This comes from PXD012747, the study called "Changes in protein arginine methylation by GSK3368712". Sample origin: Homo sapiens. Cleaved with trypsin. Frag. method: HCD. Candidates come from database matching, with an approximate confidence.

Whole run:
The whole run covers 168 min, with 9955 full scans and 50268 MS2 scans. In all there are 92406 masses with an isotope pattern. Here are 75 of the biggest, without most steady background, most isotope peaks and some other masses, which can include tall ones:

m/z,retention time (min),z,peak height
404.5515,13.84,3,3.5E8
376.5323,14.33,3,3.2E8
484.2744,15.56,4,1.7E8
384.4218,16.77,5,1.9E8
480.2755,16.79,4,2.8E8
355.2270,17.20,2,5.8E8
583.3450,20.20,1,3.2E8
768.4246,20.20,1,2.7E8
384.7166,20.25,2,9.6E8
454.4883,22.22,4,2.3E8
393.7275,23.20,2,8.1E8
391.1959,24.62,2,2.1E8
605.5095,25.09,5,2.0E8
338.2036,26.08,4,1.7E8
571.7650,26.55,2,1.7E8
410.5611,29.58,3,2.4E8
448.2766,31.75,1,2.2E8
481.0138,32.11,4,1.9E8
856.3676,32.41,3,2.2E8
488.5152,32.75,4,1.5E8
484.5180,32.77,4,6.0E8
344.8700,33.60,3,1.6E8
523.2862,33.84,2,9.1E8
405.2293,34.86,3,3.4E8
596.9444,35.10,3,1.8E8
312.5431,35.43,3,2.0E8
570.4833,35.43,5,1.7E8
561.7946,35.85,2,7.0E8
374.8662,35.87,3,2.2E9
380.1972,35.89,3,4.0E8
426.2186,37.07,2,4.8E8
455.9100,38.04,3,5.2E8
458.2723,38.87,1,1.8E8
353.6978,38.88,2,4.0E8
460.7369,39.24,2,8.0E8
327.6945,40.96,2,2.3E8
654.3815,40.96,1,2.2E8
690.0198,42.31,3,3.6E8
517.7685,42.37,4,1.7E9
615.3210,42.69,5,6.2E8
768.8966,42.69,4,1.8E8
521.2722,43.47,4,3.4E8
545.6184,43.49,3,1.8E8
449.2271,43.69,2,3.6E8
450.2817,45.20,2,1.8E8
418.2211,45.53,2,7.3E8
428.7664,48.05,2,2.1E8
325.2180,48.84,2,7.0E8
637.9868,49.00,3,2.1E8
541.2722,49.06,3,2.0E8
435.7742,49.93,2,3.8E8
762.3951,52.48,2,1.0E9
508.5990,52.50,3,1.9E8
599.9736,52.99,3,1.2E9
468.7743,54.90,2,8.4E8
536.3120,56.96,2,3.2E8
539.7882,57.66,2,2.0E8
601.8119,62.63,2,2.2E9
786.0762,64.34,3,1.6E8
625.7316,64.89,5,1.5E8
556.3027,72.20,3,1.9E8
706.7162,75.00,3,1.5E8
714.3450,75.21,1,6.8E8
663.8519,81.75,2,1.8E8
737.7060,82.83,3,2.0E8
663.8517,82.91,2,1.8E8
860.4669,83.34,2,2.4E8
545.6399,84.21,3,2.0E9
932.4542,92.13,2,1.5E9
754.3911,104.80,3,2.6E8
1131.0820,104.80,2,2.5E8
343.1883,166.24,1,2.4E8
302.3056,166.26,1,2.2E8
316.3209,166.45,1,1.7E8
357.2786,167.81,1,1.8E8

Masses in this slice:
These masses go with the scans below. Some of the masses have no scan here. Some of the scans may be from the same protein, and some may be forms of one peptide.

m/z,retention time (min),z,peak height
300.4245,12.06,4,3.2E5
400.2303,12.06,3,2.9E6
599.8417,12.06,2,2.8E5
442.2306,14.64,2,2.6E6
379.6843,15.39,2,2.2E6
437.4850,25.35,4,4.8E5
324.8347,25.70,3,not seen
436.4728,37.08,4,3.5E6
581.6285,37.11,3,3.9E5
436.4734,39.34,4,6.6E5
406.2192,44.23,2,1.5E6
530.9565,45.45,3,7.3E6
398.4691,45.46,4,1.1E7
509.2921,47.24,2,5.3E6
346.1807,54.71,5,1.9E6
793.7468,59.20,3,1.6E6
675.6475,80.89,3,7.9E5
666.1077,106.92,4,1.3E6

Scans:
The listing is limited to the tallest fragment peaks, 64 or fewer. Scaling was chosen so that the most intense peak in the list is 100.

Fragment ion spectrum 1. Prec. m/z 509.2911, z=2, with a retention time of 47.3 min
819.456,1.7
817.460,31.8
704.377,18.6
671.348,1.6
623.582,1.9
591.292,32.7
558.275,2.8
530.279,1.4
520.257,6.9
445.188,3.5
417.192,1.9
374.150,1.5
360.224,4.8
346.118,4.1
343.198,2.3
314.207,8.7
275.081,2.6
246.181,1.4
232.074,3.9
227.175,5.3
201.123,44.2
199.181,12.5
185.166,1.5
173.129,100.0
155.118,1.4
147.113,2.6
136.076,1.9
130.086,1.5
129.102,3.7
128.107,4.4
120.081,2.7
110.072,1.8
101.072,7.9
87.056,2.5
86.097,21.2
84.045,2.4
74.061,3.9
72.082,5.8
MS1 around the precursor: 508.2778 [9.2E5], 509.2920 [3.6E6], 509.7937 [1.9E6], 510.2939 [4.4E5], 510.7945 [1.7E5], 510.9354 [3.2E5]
Leading candidate: TVLIAC[Carbamidomethyl]NVK
Probability: 99%
From: DNA replication licensing factor MCM3 (MCM3, P25205)
Fragment annotation: 72.082 -> imm(V) | 74.061 -> a1 | 86.097 -> imm(L/I) | 87.056 -> imm(N) | 129.102 -> y1-H2O | 130.086 -> y1-NH3 | 147.113 -> y1 | 173.129 -> a2 | 199.181 -> internal LI-CO | 201.123 -> b2 | 227.175 -> internal LI | 232.074 -> internal AC[Carbamidomethyl] | 246.181 -> y2 | 275.081 -> internal C[Carbamidomethyl]N | 314.207 -> b3 | 343.198 -> y3-NH3 | 346.118 -> internal AC[Carbamidomethyl]N | 360.224 -> y3 | 374.150 -> internal C[Carbamidomethyl]NV | 445.188 -> internal AC[Carbamidomethyl]NV | 520.257 -> y4 | 591.292 -> y5 | 704.377 -> y6 | 817.460 -> y7

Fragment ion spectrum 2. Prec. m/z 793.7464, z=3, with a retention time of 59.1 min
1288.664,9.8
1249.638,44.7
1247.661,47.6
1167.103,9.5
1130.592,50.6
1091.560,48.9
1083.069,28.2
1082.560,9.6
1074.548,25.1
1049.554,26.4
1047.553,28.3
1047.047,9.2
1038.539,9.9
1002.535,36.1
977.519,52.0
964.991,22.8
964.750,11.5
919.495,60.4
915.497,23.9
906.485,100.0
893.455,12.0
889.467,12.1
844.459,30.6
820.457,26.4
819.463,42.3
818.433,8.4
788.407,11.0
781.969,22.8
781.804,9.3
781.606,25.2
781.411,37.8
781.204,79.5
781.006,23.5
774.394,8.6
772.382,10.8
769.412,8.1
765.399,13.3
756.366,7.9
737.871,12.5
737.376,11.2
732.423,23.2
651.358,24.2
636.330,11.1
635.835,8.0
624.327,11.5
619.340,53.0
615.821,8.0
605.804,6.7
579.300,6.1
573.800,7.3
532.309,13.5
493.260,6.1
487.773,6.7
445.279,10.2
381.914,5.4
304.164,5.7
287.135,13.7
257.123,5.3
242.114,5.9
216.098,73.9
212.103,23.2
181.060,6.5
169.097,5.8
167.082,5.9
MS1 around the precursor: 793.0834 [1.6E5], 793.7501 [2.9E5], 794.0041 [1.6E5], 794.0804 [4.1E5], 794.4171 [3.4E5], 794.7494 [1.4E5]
Leading candidate: SQAPAR[Dimethyl]YSLQSANASSLSSGQLK
Probability: 80%
From: Activity-dependent neuroprotector homeobox protein (ADNP, Q9H2P0), if the peptide is right
Fragment annotation: 169.097 -> internal AP | 216.098 -> b2 | 257.123 -> internal ANA | 287.135 -> b3 | 445.279 -> y4 | 493.260 -> b9-NH3++ | 532.309 -> y5 | 619.340 -> y6 | 635.835 -> b12-H2O++ | 636.330 -> b12-NH3++ | 732.423 -> y7 | 737.376 -> b14++ | 737.871 -> b14++ iso1 | 772.382 -> b15-NH3++ | 819.463 -> y8 | 906.485 -> y9 | 977.519 -> y10 | 1002.535 -> b9 | 1038.539 -> y20-NH3++ | 1047.047 -> y20++ | 1074.548 -> y11-NH3 | 1082.560 -> y21++ | 1091.560 -> y11 | 1130.592 -> b10 | 1249.638 -> y13 | 1288.664 -> b12

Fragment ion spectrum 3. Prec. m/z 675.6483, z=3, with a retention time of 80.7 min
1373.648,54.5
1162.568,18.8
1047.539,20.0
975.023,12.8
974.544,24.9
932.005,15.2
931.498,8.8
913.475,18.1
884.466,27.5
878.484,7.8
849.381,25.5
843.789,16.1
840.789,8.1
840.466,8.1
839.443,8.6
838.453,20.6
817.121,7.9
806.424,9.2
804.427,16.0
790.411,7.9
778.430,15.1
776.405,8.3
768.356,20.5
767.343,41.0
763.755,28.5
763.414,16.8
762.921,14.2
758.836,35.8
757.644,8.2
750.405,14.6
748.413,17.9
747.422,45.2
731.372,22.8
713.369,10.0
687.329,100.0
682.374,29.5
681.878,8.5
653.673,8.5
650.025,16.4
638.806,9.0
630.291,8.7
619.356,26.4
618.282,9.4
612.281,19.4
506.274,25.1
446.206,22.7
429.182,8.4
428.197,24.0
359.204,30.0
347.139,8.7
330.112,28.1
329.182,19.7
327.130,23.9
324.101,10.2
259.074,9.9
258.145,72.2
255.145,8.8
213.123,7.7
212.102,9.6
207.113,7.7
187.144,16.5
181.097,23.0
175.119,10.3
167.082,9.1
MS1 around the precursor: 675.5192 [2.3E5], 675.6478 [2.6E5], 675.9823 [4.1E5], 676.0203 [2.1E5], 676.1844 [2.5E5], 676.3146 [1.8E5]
Leading candidate: SGLAYC[Carbamidomethyl]PNDYHQLFSPR
Probability: 99%
From: Leupaxin (LPXN, O60711)
Fragment annotation: 175.119 -> y1 | 212.102 -> internal PN | 255.145 -> y2-NH3 | 258.145 -> b3 | 324.101 -> internal YC[Carbamidomethyl] | 327.130 -> internal PND | 329.182 -> b4 | 359.204 -> y3 | 506.274 -> y4 | 619.356 -> y5 | 630.291 -> y10-NH3++ | 638.806 -> y10++ | 687.329 -> y11++ | 747.422 -> y6 | 758.836 -> y12-NH3++ | 767.343 -> y12++ | 884.466 -> y7 | 1047.539 -> y8 | 1162.568 -> y9 | 1373.648 -> y11

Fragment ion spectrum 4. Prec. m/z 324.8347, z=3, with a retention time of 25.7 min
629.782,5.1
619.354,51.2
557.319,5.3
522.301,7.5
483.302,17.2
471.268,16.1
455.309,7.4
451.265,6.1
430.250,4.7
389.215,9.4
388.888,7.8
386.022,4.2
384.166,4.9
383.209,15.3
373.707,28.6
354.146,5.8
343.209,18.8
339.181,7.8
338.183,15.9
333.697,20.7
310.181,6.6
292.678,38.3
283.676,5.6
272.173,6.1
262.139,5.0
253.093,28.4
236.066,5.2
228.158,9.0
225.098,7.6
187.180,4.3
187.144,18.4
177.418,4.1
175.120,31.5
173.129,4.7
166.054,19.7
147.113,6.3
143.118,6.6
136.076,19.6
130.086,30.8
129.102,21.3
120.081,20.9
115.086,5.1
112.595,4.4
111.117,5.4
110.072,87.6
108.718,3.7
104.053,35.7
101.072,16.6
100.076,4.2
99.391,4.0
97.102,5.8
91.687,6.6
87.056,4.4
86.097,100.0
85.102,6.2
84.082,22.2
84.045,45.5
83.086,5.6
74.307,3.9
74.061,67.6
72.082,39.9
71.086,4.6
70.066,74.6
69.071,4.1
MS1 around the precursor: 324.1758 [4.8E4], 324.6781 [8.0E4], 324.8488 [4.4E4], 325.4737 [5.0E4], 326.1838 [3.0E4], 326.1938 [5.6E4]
Leading candidate: TDHPALYR
Probability: 95%
From: Mitochondrial tRNA-specific 2-thiouridylase 1 (TRMU, O75648)
Fragment annotation: 70.066 -> imm(P) | 74.061 -> a1 | 86.097 -> imm(L/I) | 110.072 -> imm(H) | 136.076 -> imm(Y) | 175.120 -> y1 | 225.098 -> internal DH-CO | 253.093 -> internal DH | 310.181 -> y5++ | 338.183 -> y2 | 354.146 -> b3 | 451.265 -> y3 | 522.301 -> y4 | 619.354 -> y5

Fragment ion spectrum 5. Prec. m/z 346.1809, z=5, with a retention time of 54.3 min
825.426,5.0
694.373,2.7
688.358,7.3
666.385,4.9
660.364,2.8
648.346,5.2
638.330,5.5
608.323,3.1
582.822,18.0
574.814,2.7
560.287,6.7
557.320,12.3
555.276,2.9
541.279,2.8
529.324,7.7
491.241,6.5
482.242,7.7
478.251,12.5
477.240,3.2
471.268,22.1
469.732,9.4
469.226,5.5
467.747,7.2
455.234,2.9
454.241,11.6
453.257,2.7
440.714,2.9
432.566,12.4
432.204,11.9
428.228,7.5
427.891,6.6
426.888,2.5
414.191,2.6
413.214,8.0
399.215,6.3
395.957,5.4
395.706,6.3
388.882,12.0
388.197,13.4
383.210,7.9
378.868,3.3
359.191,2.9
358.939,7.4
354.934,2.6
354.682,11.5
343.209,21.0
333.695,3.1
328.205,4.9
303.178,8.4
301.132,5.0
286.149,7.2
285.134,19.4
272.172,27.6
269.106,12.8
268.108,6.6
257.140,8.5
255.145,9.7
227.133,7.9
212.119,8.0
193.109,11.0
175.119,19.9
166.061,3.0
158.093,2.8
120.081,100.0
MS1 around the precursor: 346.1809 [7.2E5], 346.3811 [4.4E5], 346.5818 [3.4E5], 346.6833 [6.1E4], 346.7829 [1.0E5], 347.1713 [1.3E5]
Leading candidate: FFHMPR[Dimethyl]FQHQAPR
Probability: 85%
From: pre-mRNA 3' end processing protein WDR33 (WDR33, Q9C0J8)
Fragment annotation: 120.081 -> imm(F) | 158.093 -> y1-NH3 | 175.119 -> y1 | 255.145 -> y2-NH3 | 257.140 -> internal FH-CO | 269.106 -> internal HM | 272.172 -> y2 | 285.134 -> internal FH | 343.209 -> y3 | 388.882 -> y9+++ | 414.191 -> b3-H2O | 432.204 -> b3 | 432.566 -> y10+++ | 453.257 -> y4-H2O | 454.241 -> y4-NH3 | 471.268 -> y4 | 478.251 -> y11+++ | 557.320 -> internal PR[Dimethyl]FQ | 560.287 -> b8++ | 582.822 -> y9++ | 608.323 -> y5 | 648.346 -> y10++

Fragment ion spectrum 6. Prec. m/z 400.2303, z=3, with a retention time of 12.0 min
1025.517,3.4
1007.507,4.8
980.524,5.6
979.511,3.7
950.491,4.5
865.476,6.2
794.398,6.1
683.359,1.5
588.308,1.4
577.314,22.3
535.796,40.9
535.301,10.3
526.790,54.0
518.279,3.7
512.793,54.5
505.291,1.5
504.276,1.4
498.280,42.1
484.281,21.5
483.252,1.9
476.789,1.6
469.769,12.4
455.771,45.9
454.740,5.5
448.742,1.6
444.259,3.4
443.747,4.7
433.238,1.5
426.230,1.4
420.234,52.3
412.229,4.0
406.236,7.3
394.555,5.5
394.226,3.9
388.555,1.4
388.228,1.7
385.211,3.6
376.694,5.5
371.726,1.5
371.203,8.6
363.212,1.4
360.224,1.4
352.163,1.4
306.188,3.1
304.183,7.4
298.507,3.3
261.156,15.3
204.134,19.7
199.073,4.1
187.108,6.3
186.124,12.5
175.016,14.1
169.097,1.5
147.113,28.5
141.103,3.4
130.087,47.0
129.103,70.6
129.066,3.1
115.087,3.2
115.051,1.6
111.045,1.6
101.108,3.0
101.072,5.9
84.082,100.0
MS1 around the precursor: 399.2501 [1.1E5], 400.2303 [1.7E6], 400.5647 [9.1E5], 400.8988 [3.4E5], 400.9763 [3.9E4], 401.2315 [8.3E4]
Leading candidate: GAR[Dimethyl]GGR[Dimethyl]GGNVGGK
Probability: 90%
From: Heterogeneous nuclear ribonucleoprotein Q (SYNCRIP, O60506)
Fragment annotation: 84.082 -> imm(K-NH3) | 101.072 -> a2 | 101.108 -> imm(K) | 129.066 -> b2 | 129.103 -> y1-H2O | 130.087 -> y1-NH3 | 147.113 -> y1 | 186.124 -> y2-H2O | 187.108 -> y2-NH3 | 204.134 -> y2 | 261.156 -> y3 | 306.188 -> b6++ | 360.224 -> y4 | 363.212 -> b8++ | 394.226 -> prec-H2O+++ | 394.555 -> prec-NH3+++ | 420.234 -> b9++ | 443.747 -> y10++ | 469.769 -> b10++ | 498.280 -> b11++ | 518.279 -> b12-NH3++ | 526.790 -> b12++ | 588.308 -> y7

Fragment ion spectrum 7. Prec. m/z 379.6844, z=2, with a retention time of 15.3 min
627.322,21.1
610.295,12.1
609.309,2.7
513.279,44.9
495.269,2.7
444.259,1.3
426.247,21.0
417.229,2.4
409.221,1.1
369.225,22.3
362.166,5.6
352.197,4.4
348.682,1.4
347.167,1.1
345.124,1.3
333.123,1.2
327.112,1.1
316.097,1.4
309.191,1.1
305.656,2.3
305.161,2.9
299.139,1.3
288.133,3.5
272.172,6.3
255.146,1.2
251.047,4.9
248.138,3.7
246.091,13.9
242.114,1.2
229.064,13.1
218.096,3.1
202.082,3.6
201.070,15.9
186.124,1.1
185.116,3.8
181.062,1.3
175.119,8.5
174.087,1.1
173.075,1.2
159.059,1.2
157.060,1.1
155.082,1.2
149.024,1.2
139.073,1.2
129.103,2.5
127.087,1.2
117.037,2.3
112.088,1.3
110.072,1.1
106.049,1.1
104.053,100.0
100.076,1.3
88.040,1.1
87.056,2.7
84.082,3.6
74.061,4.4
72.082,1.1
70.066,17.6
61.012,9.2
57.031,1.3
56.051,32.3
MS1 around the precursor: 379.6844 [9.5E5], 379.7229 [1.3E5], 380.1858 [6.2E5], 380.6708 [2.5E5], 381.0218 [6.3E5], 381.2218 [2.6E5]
Leading candidate: MNSGPPR
Probability: 99%
From: pre-mRNA 3' end processing protein WDR33 (WDR33, Q9C0J8)
Fragment annotation: 70.066 -> imm(P) | 87.056 -> imm(N) | 104.053 -> imm(M) | 112.088 -> imm(R-NH3) | 127.087 -> internal GP-CO | 155.082 -> internal GP | 174.087 -> internal NS-CO | 175.119 -> y1 | 202.082 -> internal NS | 218.096 -> a2 | 229.064 -> b2-NH3 | 242.114 -> internal SGP | 246.091 -> b2 | 248.138 -> y5-H2O++ | 255.146 -> y2-NH3 | 272.172 -> y2 | 305.161 -> y6-H2O++ | 316.097 -> b3-NH3 | 333.123 -> b3 | 352.197 -> y3-NH3 | 369.225 -> y3 | 409.221 -> y4-NH3 | 426.247 -> y4 | 495.269 -> y5-H2O | 513.279 -> y5 | 609.309 -> y6-H2O | 610.295 -> y6-NH3 | 627.322 -> y6

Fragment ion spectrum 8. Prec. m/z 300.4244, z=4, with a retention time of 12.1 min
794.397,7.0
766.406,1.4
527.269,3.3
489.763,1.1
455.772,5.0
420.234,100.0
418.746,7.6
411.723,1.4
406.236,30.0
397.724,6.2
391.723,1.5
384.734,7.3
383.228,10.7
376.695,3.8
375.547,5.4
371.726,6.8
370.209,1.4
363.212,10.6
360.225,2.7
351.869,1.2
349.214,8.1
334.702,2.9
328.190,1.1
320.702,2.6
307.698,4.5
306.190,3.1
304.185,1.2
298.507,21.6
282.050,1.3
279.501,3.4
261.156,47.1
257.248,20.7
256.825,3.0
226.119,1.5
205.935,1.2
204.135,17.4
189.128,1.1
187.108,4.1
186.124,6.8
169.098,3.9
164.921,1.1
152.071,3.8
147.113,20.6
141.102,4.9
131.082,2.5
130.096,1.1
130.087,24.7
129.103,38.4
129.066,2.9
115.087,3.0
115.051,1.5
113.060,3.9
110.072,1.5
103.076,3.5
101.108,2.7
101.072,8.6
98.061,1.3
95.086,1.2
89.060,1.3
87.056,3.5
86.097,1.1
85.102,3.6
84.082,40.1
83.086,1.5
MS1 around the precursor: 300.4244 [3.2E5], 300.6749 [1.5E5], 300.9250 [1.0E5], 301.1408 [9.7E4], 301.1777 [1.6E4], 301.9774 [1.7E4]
The same neutral mass as scan 6, at another charge and at about the same time. The peaks in common include scan 6's b2, b6++, b8++, b9++, y1, y2, y3 and y4.
Leading candidate: GAR[Dimethyl]GGR[Dimethyl]GGNVGGK
Probability: 85%
From: Heterogeneous nuclear ribonucleoprotein Q (SYNCRIP, O60506)
Fragment annotation: 84.082 -> imm(K-NH3) | 87.056 -> imm(N) | 101.072 -> a2 | 101.108 -> imm(K) | 115.051 -> internal GG | 129.066 -> b2 | 129.103 -> y1-H2O | 130.087 -> y1-NH3 | 131.082 -> y3++ | 147.113 -> y1 | 186.124 -> y2-H2O | 187.108 -> y2-NH3 | 204.135 -> y2 | 261.156 -> y3 | 306.190 -> b6++ | 334.702 -> b7++ | 360.225 -> y4 | 363.212 -> b8++ | 411.723 -> b9-NH3++ | 420.234 -> b9++ | 489.763 -> b11-NH3++

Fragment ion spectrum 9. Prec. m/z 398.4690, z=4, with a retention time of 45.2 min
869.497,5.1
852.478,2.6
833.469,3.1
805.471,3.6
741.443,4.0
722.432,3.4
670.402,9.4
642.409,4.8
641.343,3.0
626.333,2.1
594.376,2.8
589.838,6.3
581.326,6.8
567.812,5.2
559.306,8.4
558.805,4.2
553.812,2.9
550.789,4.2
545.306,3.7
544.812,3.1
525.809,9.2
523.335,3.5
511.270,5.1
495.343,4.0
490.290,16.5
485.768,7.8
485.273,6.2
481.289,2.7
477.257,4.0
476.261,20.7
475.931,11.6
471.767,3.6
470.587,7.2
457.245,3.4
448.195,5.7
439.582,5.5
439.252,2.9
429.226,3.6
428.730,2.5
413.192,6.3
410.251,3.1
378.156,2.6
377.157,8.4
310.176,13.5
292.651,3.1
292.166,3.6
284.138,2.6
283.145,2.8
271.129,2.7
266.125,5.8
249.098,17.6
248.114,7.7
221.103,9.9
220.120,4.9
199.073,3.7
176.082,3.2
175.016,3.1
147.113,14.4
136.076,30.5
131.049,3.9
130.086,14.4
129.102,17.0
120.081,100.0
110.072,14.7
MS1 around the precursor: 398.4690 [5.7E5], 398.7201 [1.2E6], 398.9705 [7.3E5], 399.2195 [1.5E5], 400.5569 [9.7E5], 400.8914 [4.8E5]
Leading candidate: FQHQAPR[Dimethyl]QLFYK
Probability: 85%
From: pre-mRNA 3' end processing protein WDR33 (WDR33, Q9C0J8)
Fragment annotation: 110.072 -> imm(H) | 120.081 -> imm(F) | 129.102 -> y1-H2O | 130.086 -> y1-NH3 | 136.076 -> imm(Y) | 147.113 -> y1 | 266.125 -> internal QH | 271.129 -> b4++ | 292.166 -> y2-H2O | 310.176 -> y2 | 410.251 -> internal PR[Dimethyl]Q | 413.192 -> b3 | 439.252 -> y10+++ | 457.245 -> y3 | 481.289 -> internal QAPR[Dimethyl] | 490.290 -> y7++ | 511.270 -> b8++ | 523.335 -> internal PR[Dimethyl]QL | 525.809 -> y8++ | 558.805 -> b9-H2O++ | 567.812 -> b9++ | 581.326 -> y9-NH3++ | 589.838 -> y9++ | 641.343 -> b10++ | 670.402 -> internal PR[Dimethyl]QLF | 833.469 -> internal PR[Dimethyl]QLFY

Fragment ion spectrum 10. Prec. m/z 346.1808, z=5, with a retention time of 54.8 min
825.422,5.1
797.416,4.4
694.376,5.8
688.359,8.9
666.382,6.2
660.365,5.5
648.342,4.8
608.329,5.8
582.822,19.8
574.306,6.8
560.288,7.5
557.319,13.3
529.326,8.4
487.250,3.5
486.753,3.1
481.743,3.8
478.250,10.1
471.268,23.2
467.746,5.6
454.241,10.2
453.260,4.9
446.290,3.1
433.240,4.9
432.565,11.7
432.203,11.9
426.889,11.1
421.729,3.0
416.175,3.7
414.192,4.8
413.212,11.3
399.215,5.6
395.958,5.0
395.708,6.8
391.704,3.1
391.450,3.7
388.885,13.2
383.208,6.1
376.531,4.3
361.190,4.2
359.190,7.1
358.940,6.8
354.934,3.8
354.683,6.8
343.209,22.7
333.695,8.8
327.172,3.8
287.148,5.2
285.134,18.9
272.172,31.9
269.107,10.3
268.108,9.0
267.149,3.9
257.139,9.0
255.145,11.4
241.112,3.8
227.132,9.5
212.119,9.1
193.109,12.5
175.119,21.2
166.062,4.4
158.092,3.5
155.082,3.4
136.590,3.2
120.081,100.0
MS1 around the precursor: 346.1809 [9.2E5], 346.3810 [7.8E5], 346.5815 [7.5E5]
The same precursor as scan 5. The peaks in common include that scan's y3, y4, y5, y9++, y9+++, y10++, y10+++ and y11+++.
Leading candidate: FFHMPR[Dimethyl]FQHQAPR
Probability: 85%
From: pre-mRNA 3' end processing protein WDR33 (WDR33, Q9C0J8)
Fragment annotation: 120.081 -> imm(F) | 136.590 -> y2++ | 158.092 -> y1-NH3 | 175.119 -> y1 | 241.112 -> internal HM-CO | 255.145 -> y2-NH3 | 257.139 -> internal FH-CO | 267.149 -> a2 | 269.107 -> internal HM | 272.172 -> y2 | 285.134 -> internal FH | 343.209 -> y3 | 388.885 -> y9+++ | 414.192 -> b3-H2O | 416.175 -> internal FHM | 432.203 -> b3 | 432.565 -> y10+++ | 453.260 -> y4-H2O | 454.241 -> y4-NH3 | 471.268 -> y4 | 478.250 -> y11+++ | 487.250 -> b7-H2O++ | 557.319 -> internal PR[Dimethyl]FQ | 574.306 -> y9-NH3++ | 582.822 -> y9++ | 608.329 -> y5 | 648.342 -> y10++ | 694.376 -> internal PR[Dimethyl]FQH

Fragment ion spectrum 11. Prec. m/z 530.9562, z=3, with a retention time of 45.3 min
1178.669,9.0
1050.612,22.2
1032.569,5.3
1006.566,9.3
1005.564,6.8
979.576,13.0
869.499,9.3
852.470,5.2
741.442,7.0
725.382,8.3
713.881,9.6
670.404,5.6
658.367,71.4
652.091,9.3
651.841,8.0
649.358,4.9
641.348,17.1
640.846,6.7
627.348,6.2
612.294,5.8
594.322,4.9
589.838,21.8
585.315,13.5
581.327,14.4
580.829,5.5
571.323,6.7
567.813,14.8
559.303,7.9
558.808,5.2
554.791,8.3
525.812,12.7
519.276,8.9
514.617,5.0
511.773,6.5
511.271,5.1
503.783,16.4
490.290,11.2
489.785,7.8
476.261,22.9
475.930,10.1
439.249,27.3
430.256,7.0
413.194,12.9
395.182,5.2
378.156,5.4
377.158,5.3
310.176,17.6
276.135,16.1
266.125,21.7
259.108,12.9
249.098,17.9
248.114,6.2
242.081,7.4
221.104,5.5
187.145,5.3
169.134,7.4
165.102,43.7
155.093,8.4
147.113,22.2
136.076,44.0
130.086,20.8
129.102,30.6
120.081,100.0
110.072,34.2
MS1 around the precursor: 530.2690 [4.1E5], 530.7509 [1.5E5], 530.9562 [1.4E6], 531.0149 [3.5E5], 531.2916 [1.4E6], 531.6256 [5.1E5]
Same neutral mass as scan 9, at another charge and at about the same time. Recurring here: scan 9's b9++, b10++, y1, y2, y7++, y8++, y9++ and y10+++.
Leading candidate: FQHQAPR[Dimethyl]QLFYK
Probability: 85%
From: pre-mRNA 3' end processing protein WDR33 (WDR33, Q9C0J8)
Fragment annotation: 110.072 -> imm(H) | 120.081 -> imm(F) | 129.102 -> y1-H2O | 130.086 -> y1-NH3 | 136.076 -> imm(Y) | 147.113 -> y1 | 259.108 -> b2-NH3 | 266.125 -> internal QH | 276.135 -> b2 | 310.176 -> y2 | 395.182 -> b3-H2O | 413.194 -> b3 | 439.249 -> y10+++ | 490.290 -> y7++ | 511.271 -> b8++ | 511.773 -> b8++ iso1 | 525.812 -> y8++ | 558.808 -> b9-H2O++ | 559.303 -> b9-NH3++ | 567.813 -> b9++ | 581.327 -> y9-NH3++ | 589.838 -> y9++ | 612.294 -> b5 | 641.348 -> b10++ | 658.367 -> y10++ | 670.404 -> internal PR[Dimethyl]QLF | 713.881 -> b11-H2O++ | 979.576 -> y7 | 1050.612 -> y8 | 1178.669 -> y9

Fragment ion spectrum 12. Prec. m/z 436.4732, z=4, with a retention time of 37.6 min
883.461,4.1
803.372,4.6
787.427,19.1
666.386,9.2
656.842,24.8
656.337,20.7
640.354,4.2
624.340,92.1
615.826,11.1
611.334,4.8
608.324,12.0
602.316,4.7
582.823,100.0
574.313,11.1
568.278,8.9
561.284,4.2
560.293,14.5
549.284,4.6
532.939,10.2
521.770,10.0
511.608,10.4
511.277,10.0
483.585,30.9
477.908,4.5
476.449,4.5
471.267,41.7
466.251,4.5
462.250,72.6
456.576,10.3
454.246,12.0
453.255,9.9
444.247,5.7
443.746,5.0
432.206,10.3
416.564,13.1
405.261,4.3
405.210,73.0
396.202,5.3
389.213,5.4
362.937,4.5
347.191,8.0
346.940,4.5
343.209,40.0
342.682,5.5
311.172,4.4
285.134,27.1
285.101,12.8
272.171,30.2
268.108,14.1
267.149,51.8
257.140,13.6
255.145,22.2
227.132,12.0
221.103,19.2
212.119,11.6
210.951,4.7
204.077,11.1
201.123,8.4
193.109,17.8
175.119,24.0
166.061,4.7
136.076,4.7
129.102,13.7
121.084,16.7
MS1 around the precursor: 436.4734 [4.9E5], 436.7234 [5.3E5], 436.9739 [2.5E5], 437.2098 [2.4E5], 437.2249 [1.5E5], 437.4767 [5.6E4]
Compared with scan 5, the neutral mass is about 16.00 Da heavier. Recurring here: that scan's b3, y1, y2, y3, y4, y5 and y9++. Shifted by that mass, divided by the ion's charge: scan 5's b8++ to 568.278, y10++ to 656.337, y11+++ to 483.585.
Leading candidate: FFHM[Oxidation]PR[Dimethyl]FQHQAPR
Probability: 85%
From: pre-mRNA 3' end processing protein WDR33 (WDR33, Q9C0J8)
Fragment annotation: 175.119 -> y1 | 255.145 -> y2-NH3 | 267.149 -> a2 | 272.171 -> y2 | 343.209 -> y3 | 362.937 -> y11++++ | 432.206 -> b3 | 453.255 -> y4-H2O | 454.246 -> y4-NH3 | 471.267 -> y4 | 483.585 -> y11+++ | 568.278 -> b8++ | 574.313 -> y9-NH3++ | 582.823 -> y9++ | 608.324 -> y5 | 624.340 -> y10-CH4SO++ | 656.337 -> y10++ | 656.842 -> y10++ iso1 | 883.461 -> y7

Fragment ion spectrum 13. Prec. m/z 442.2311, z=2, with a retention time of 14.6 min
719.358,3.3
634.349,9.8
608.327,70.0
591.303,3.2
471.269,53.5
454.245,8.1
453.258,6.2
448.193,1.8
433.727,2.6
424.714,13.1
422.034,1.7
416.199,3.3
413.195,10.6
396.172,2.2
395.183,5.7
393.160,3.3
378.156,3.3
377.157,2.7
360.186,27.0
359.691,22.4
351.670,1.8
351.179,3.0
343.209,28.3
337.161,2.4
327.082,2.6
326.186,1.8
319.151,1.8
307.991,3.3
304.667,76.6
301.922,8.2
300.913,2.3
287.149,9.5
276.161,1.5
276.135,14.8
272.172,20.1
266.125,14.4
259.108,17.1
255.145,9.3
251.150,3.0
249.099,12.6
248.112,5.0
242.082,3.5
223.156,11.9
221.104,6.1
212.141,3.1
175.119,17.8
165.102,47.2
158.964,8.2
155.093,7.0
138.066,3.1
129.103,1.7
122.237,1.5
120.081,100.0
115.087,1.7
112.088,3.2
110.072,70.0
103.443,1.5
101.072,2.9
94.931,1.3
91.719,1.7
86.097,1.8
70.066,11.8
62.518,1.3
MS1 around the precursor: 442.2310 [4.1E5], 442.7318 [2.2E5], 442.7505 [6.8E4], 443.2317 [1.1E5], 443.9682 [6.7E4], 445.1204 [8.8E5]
Relative to scan 11, the neutral mass is about 707.40 Da lighter. The peaks in common include that scan's b2 and b3. Moved by the same mass, divided by the ion's charge: that scan's y7 to 272.172 (y2 here), y8 to 343.209 (y3 here), y9 to 471.269 (y4 here), y10++ to 304.667 (y5++ here).
Leading candidate: FQHQAPR
Probability: 99%
From: pre-mRNA 3' end processing protein WDR33 (WDR33, Q9C0J8)
Fragment annotation: 70.066 -> imm(P) | 101.072 -> imm(Q) | 110.072 -> imm(H) | 112.088 -> imm(R-NH3) | 120.081 -> imm(F) | 175.119 -> y1 | 255.145 -> y2-NH3 | 259.108 -> b2-NH3 | 266.125 -> internal QH | 272.172 -> y2 | 276.135 -> b2 | 304.667 -> y5++ | 326.186 -> y3-NH3 | 337.161 -> internal HQA | 343.209 -> y3 | 360.186 -> y6-NH3++ | 395.183 -> b3-H2O | 413.195 -> b3 | 453.258 -> y4-H2O | 454.245 -> y4-NH3 | 471.269 -> y4 | 591.303 -> y5-NH3 | 608.327 -> y5 | 719.358 -> y6-NH3

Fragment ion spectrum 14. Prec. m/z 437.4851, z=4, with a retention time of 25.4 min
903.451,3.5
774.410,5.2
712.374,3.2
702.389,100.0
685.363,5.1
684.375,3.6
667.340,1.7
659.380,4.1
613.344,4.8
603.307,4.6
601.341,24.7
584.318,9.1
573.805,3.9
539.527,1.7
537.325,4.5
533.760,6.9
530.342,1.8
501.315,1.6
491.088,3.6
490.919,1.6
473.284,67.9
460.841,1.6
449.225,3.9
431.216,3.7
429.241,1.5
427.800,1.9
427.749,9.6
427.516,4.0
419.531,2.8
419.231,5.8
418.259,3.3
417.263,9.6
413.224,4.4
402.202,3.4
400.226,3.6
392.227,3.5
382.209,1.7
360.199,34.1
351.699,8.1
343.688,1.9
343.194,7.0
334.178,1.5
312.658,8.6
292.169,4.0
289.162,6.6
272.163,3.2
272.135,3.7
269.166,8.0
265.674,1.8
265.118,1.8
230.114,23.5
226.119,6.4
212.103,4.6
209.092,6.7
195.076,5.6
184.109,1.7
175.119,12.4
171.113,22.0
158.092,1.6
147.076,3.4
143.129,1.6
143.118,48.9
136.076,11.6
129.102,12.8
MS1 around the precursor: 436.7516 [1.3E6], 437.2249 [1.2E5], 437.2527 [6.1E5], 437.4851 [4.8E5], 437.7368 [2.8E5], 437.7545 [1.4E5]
Leading candidate: none found

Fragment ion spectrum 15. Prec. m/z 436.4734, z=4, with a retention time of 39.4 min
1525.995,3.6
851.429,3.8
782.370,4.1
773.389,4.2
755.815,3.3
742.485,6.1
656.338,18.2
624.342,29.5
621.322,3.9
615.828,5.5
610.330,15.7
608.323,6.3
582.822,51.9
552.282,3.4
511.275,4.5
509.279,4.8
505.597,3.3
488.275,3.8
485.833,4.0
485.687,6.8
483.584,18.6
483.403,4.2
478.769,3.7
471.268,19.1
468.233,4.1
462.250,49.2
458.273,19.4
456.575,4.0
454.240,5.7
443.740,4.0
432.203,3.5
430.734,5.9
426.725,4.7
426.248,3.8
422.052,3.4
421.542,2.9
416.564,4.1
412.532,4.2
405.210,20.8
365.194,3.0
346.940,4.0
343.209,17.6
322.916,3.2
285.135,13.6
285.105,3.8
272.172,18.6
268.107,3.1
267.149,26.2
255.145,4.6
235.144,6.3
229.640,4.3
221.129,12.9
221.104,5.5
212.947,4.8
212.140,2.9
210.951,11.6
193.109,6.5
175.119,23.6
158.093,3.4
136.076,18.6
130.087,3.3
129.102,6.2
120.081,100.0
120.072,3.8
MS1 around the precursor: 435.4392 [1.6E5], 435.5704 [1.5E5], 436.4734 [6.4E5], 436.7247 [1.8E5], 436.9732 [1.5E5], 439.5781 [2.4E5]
The same precursor as scan 12, but 2 min later. Shared peaks include scan 12's y1, y2, y3, y4, y5, y9++, y10++ and y11+++.
Leading candidate: FFHM[Oxidation]PR[Dimethyl]FQHQAPR
Probability: 85%
From: pre-mRNA 3' end processing protein WDR33 (WDR33, Q9C0J8)
Fragment annotation: 120.081 -> imm(F) | 158.093 -> y1-NH3 | 175.119 -> y1 | 255.145 -> y2-NH3 | 267.149 -> a2 | 272.172 -> y2 | 285.135 -> internal FH | 343.209 -> y3 | 432.203 -> b3 | 454.240 -> y4-NH3 | 471.268 -> y4 | 483.584 -> y11+++ | 582.822 -> y9++ | 608.323 -> y5 | 624.342 -> y10-CH4SO++ | 656.338 -> y10++

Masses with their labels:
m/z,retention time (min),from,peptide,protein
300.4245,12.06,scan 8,GAR[Dimethyl]GGR[Dimethyl]GGNVGGK,SYNCRIP
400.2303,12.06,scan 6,GAR[Dimethyl]GGR[Dimethyl]GGNVGGK,SYNCRIP
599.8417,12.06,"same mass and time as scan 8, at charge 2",GAR[Dimethyl]GGR[Dimethyl]GGNVGGK,SYNCRIP
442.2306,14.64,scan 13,FQHQAPR,WDR33
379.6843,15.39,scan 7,MNSGPPR,WDR33
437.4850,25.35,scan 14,no label,-
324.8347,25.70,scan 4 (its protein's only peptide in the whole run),TDHPALYR,TRMU (rests on one peptide)
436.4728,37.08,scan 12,FFHM[Oxidation]PR[Dimethyl]FQHQAPR,WDR33
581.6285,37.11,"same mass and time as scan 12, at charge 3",FFHM[Oxidation]PR[Dimethyl]FQHQAPR,WDR33
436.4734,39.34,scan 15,FFHM[Oxidation]PR[Dimethyl]FQHQAPR,WDR33
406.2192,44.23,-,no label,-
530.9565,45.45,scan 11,FQHQAPR[Dimethyl]QLFYK,WDR33
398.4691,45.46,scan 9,FQHQAPR[Dimethyl]QLFYK,WDR33
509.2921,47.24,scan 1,TVLIAC[Carbamidomethyl]NVK,MCM3
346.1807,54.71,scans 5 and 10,FFHMPR[Dimethyl]FQHQAPR,WDR33
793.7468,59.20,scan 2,SQAPAR[Dimethyl]YSLQSANASSLSSGQLK (uncertain),"ADNP, if the peptide is right"
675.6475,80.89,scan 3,SGLAYC[Carbamidomethyl]PNDYHQLFSPR,LPXN
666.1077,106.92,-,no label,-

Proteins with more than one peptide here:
- Scans 5, 7, 9, 10, 11, 12, 13 and 15: 4 peptides of pre-mRNA 3' end processing protein WDR33 (WDR33, Q9C0J8). These scans cover residues 11-28 and 1319-1325 of its 1336 residues.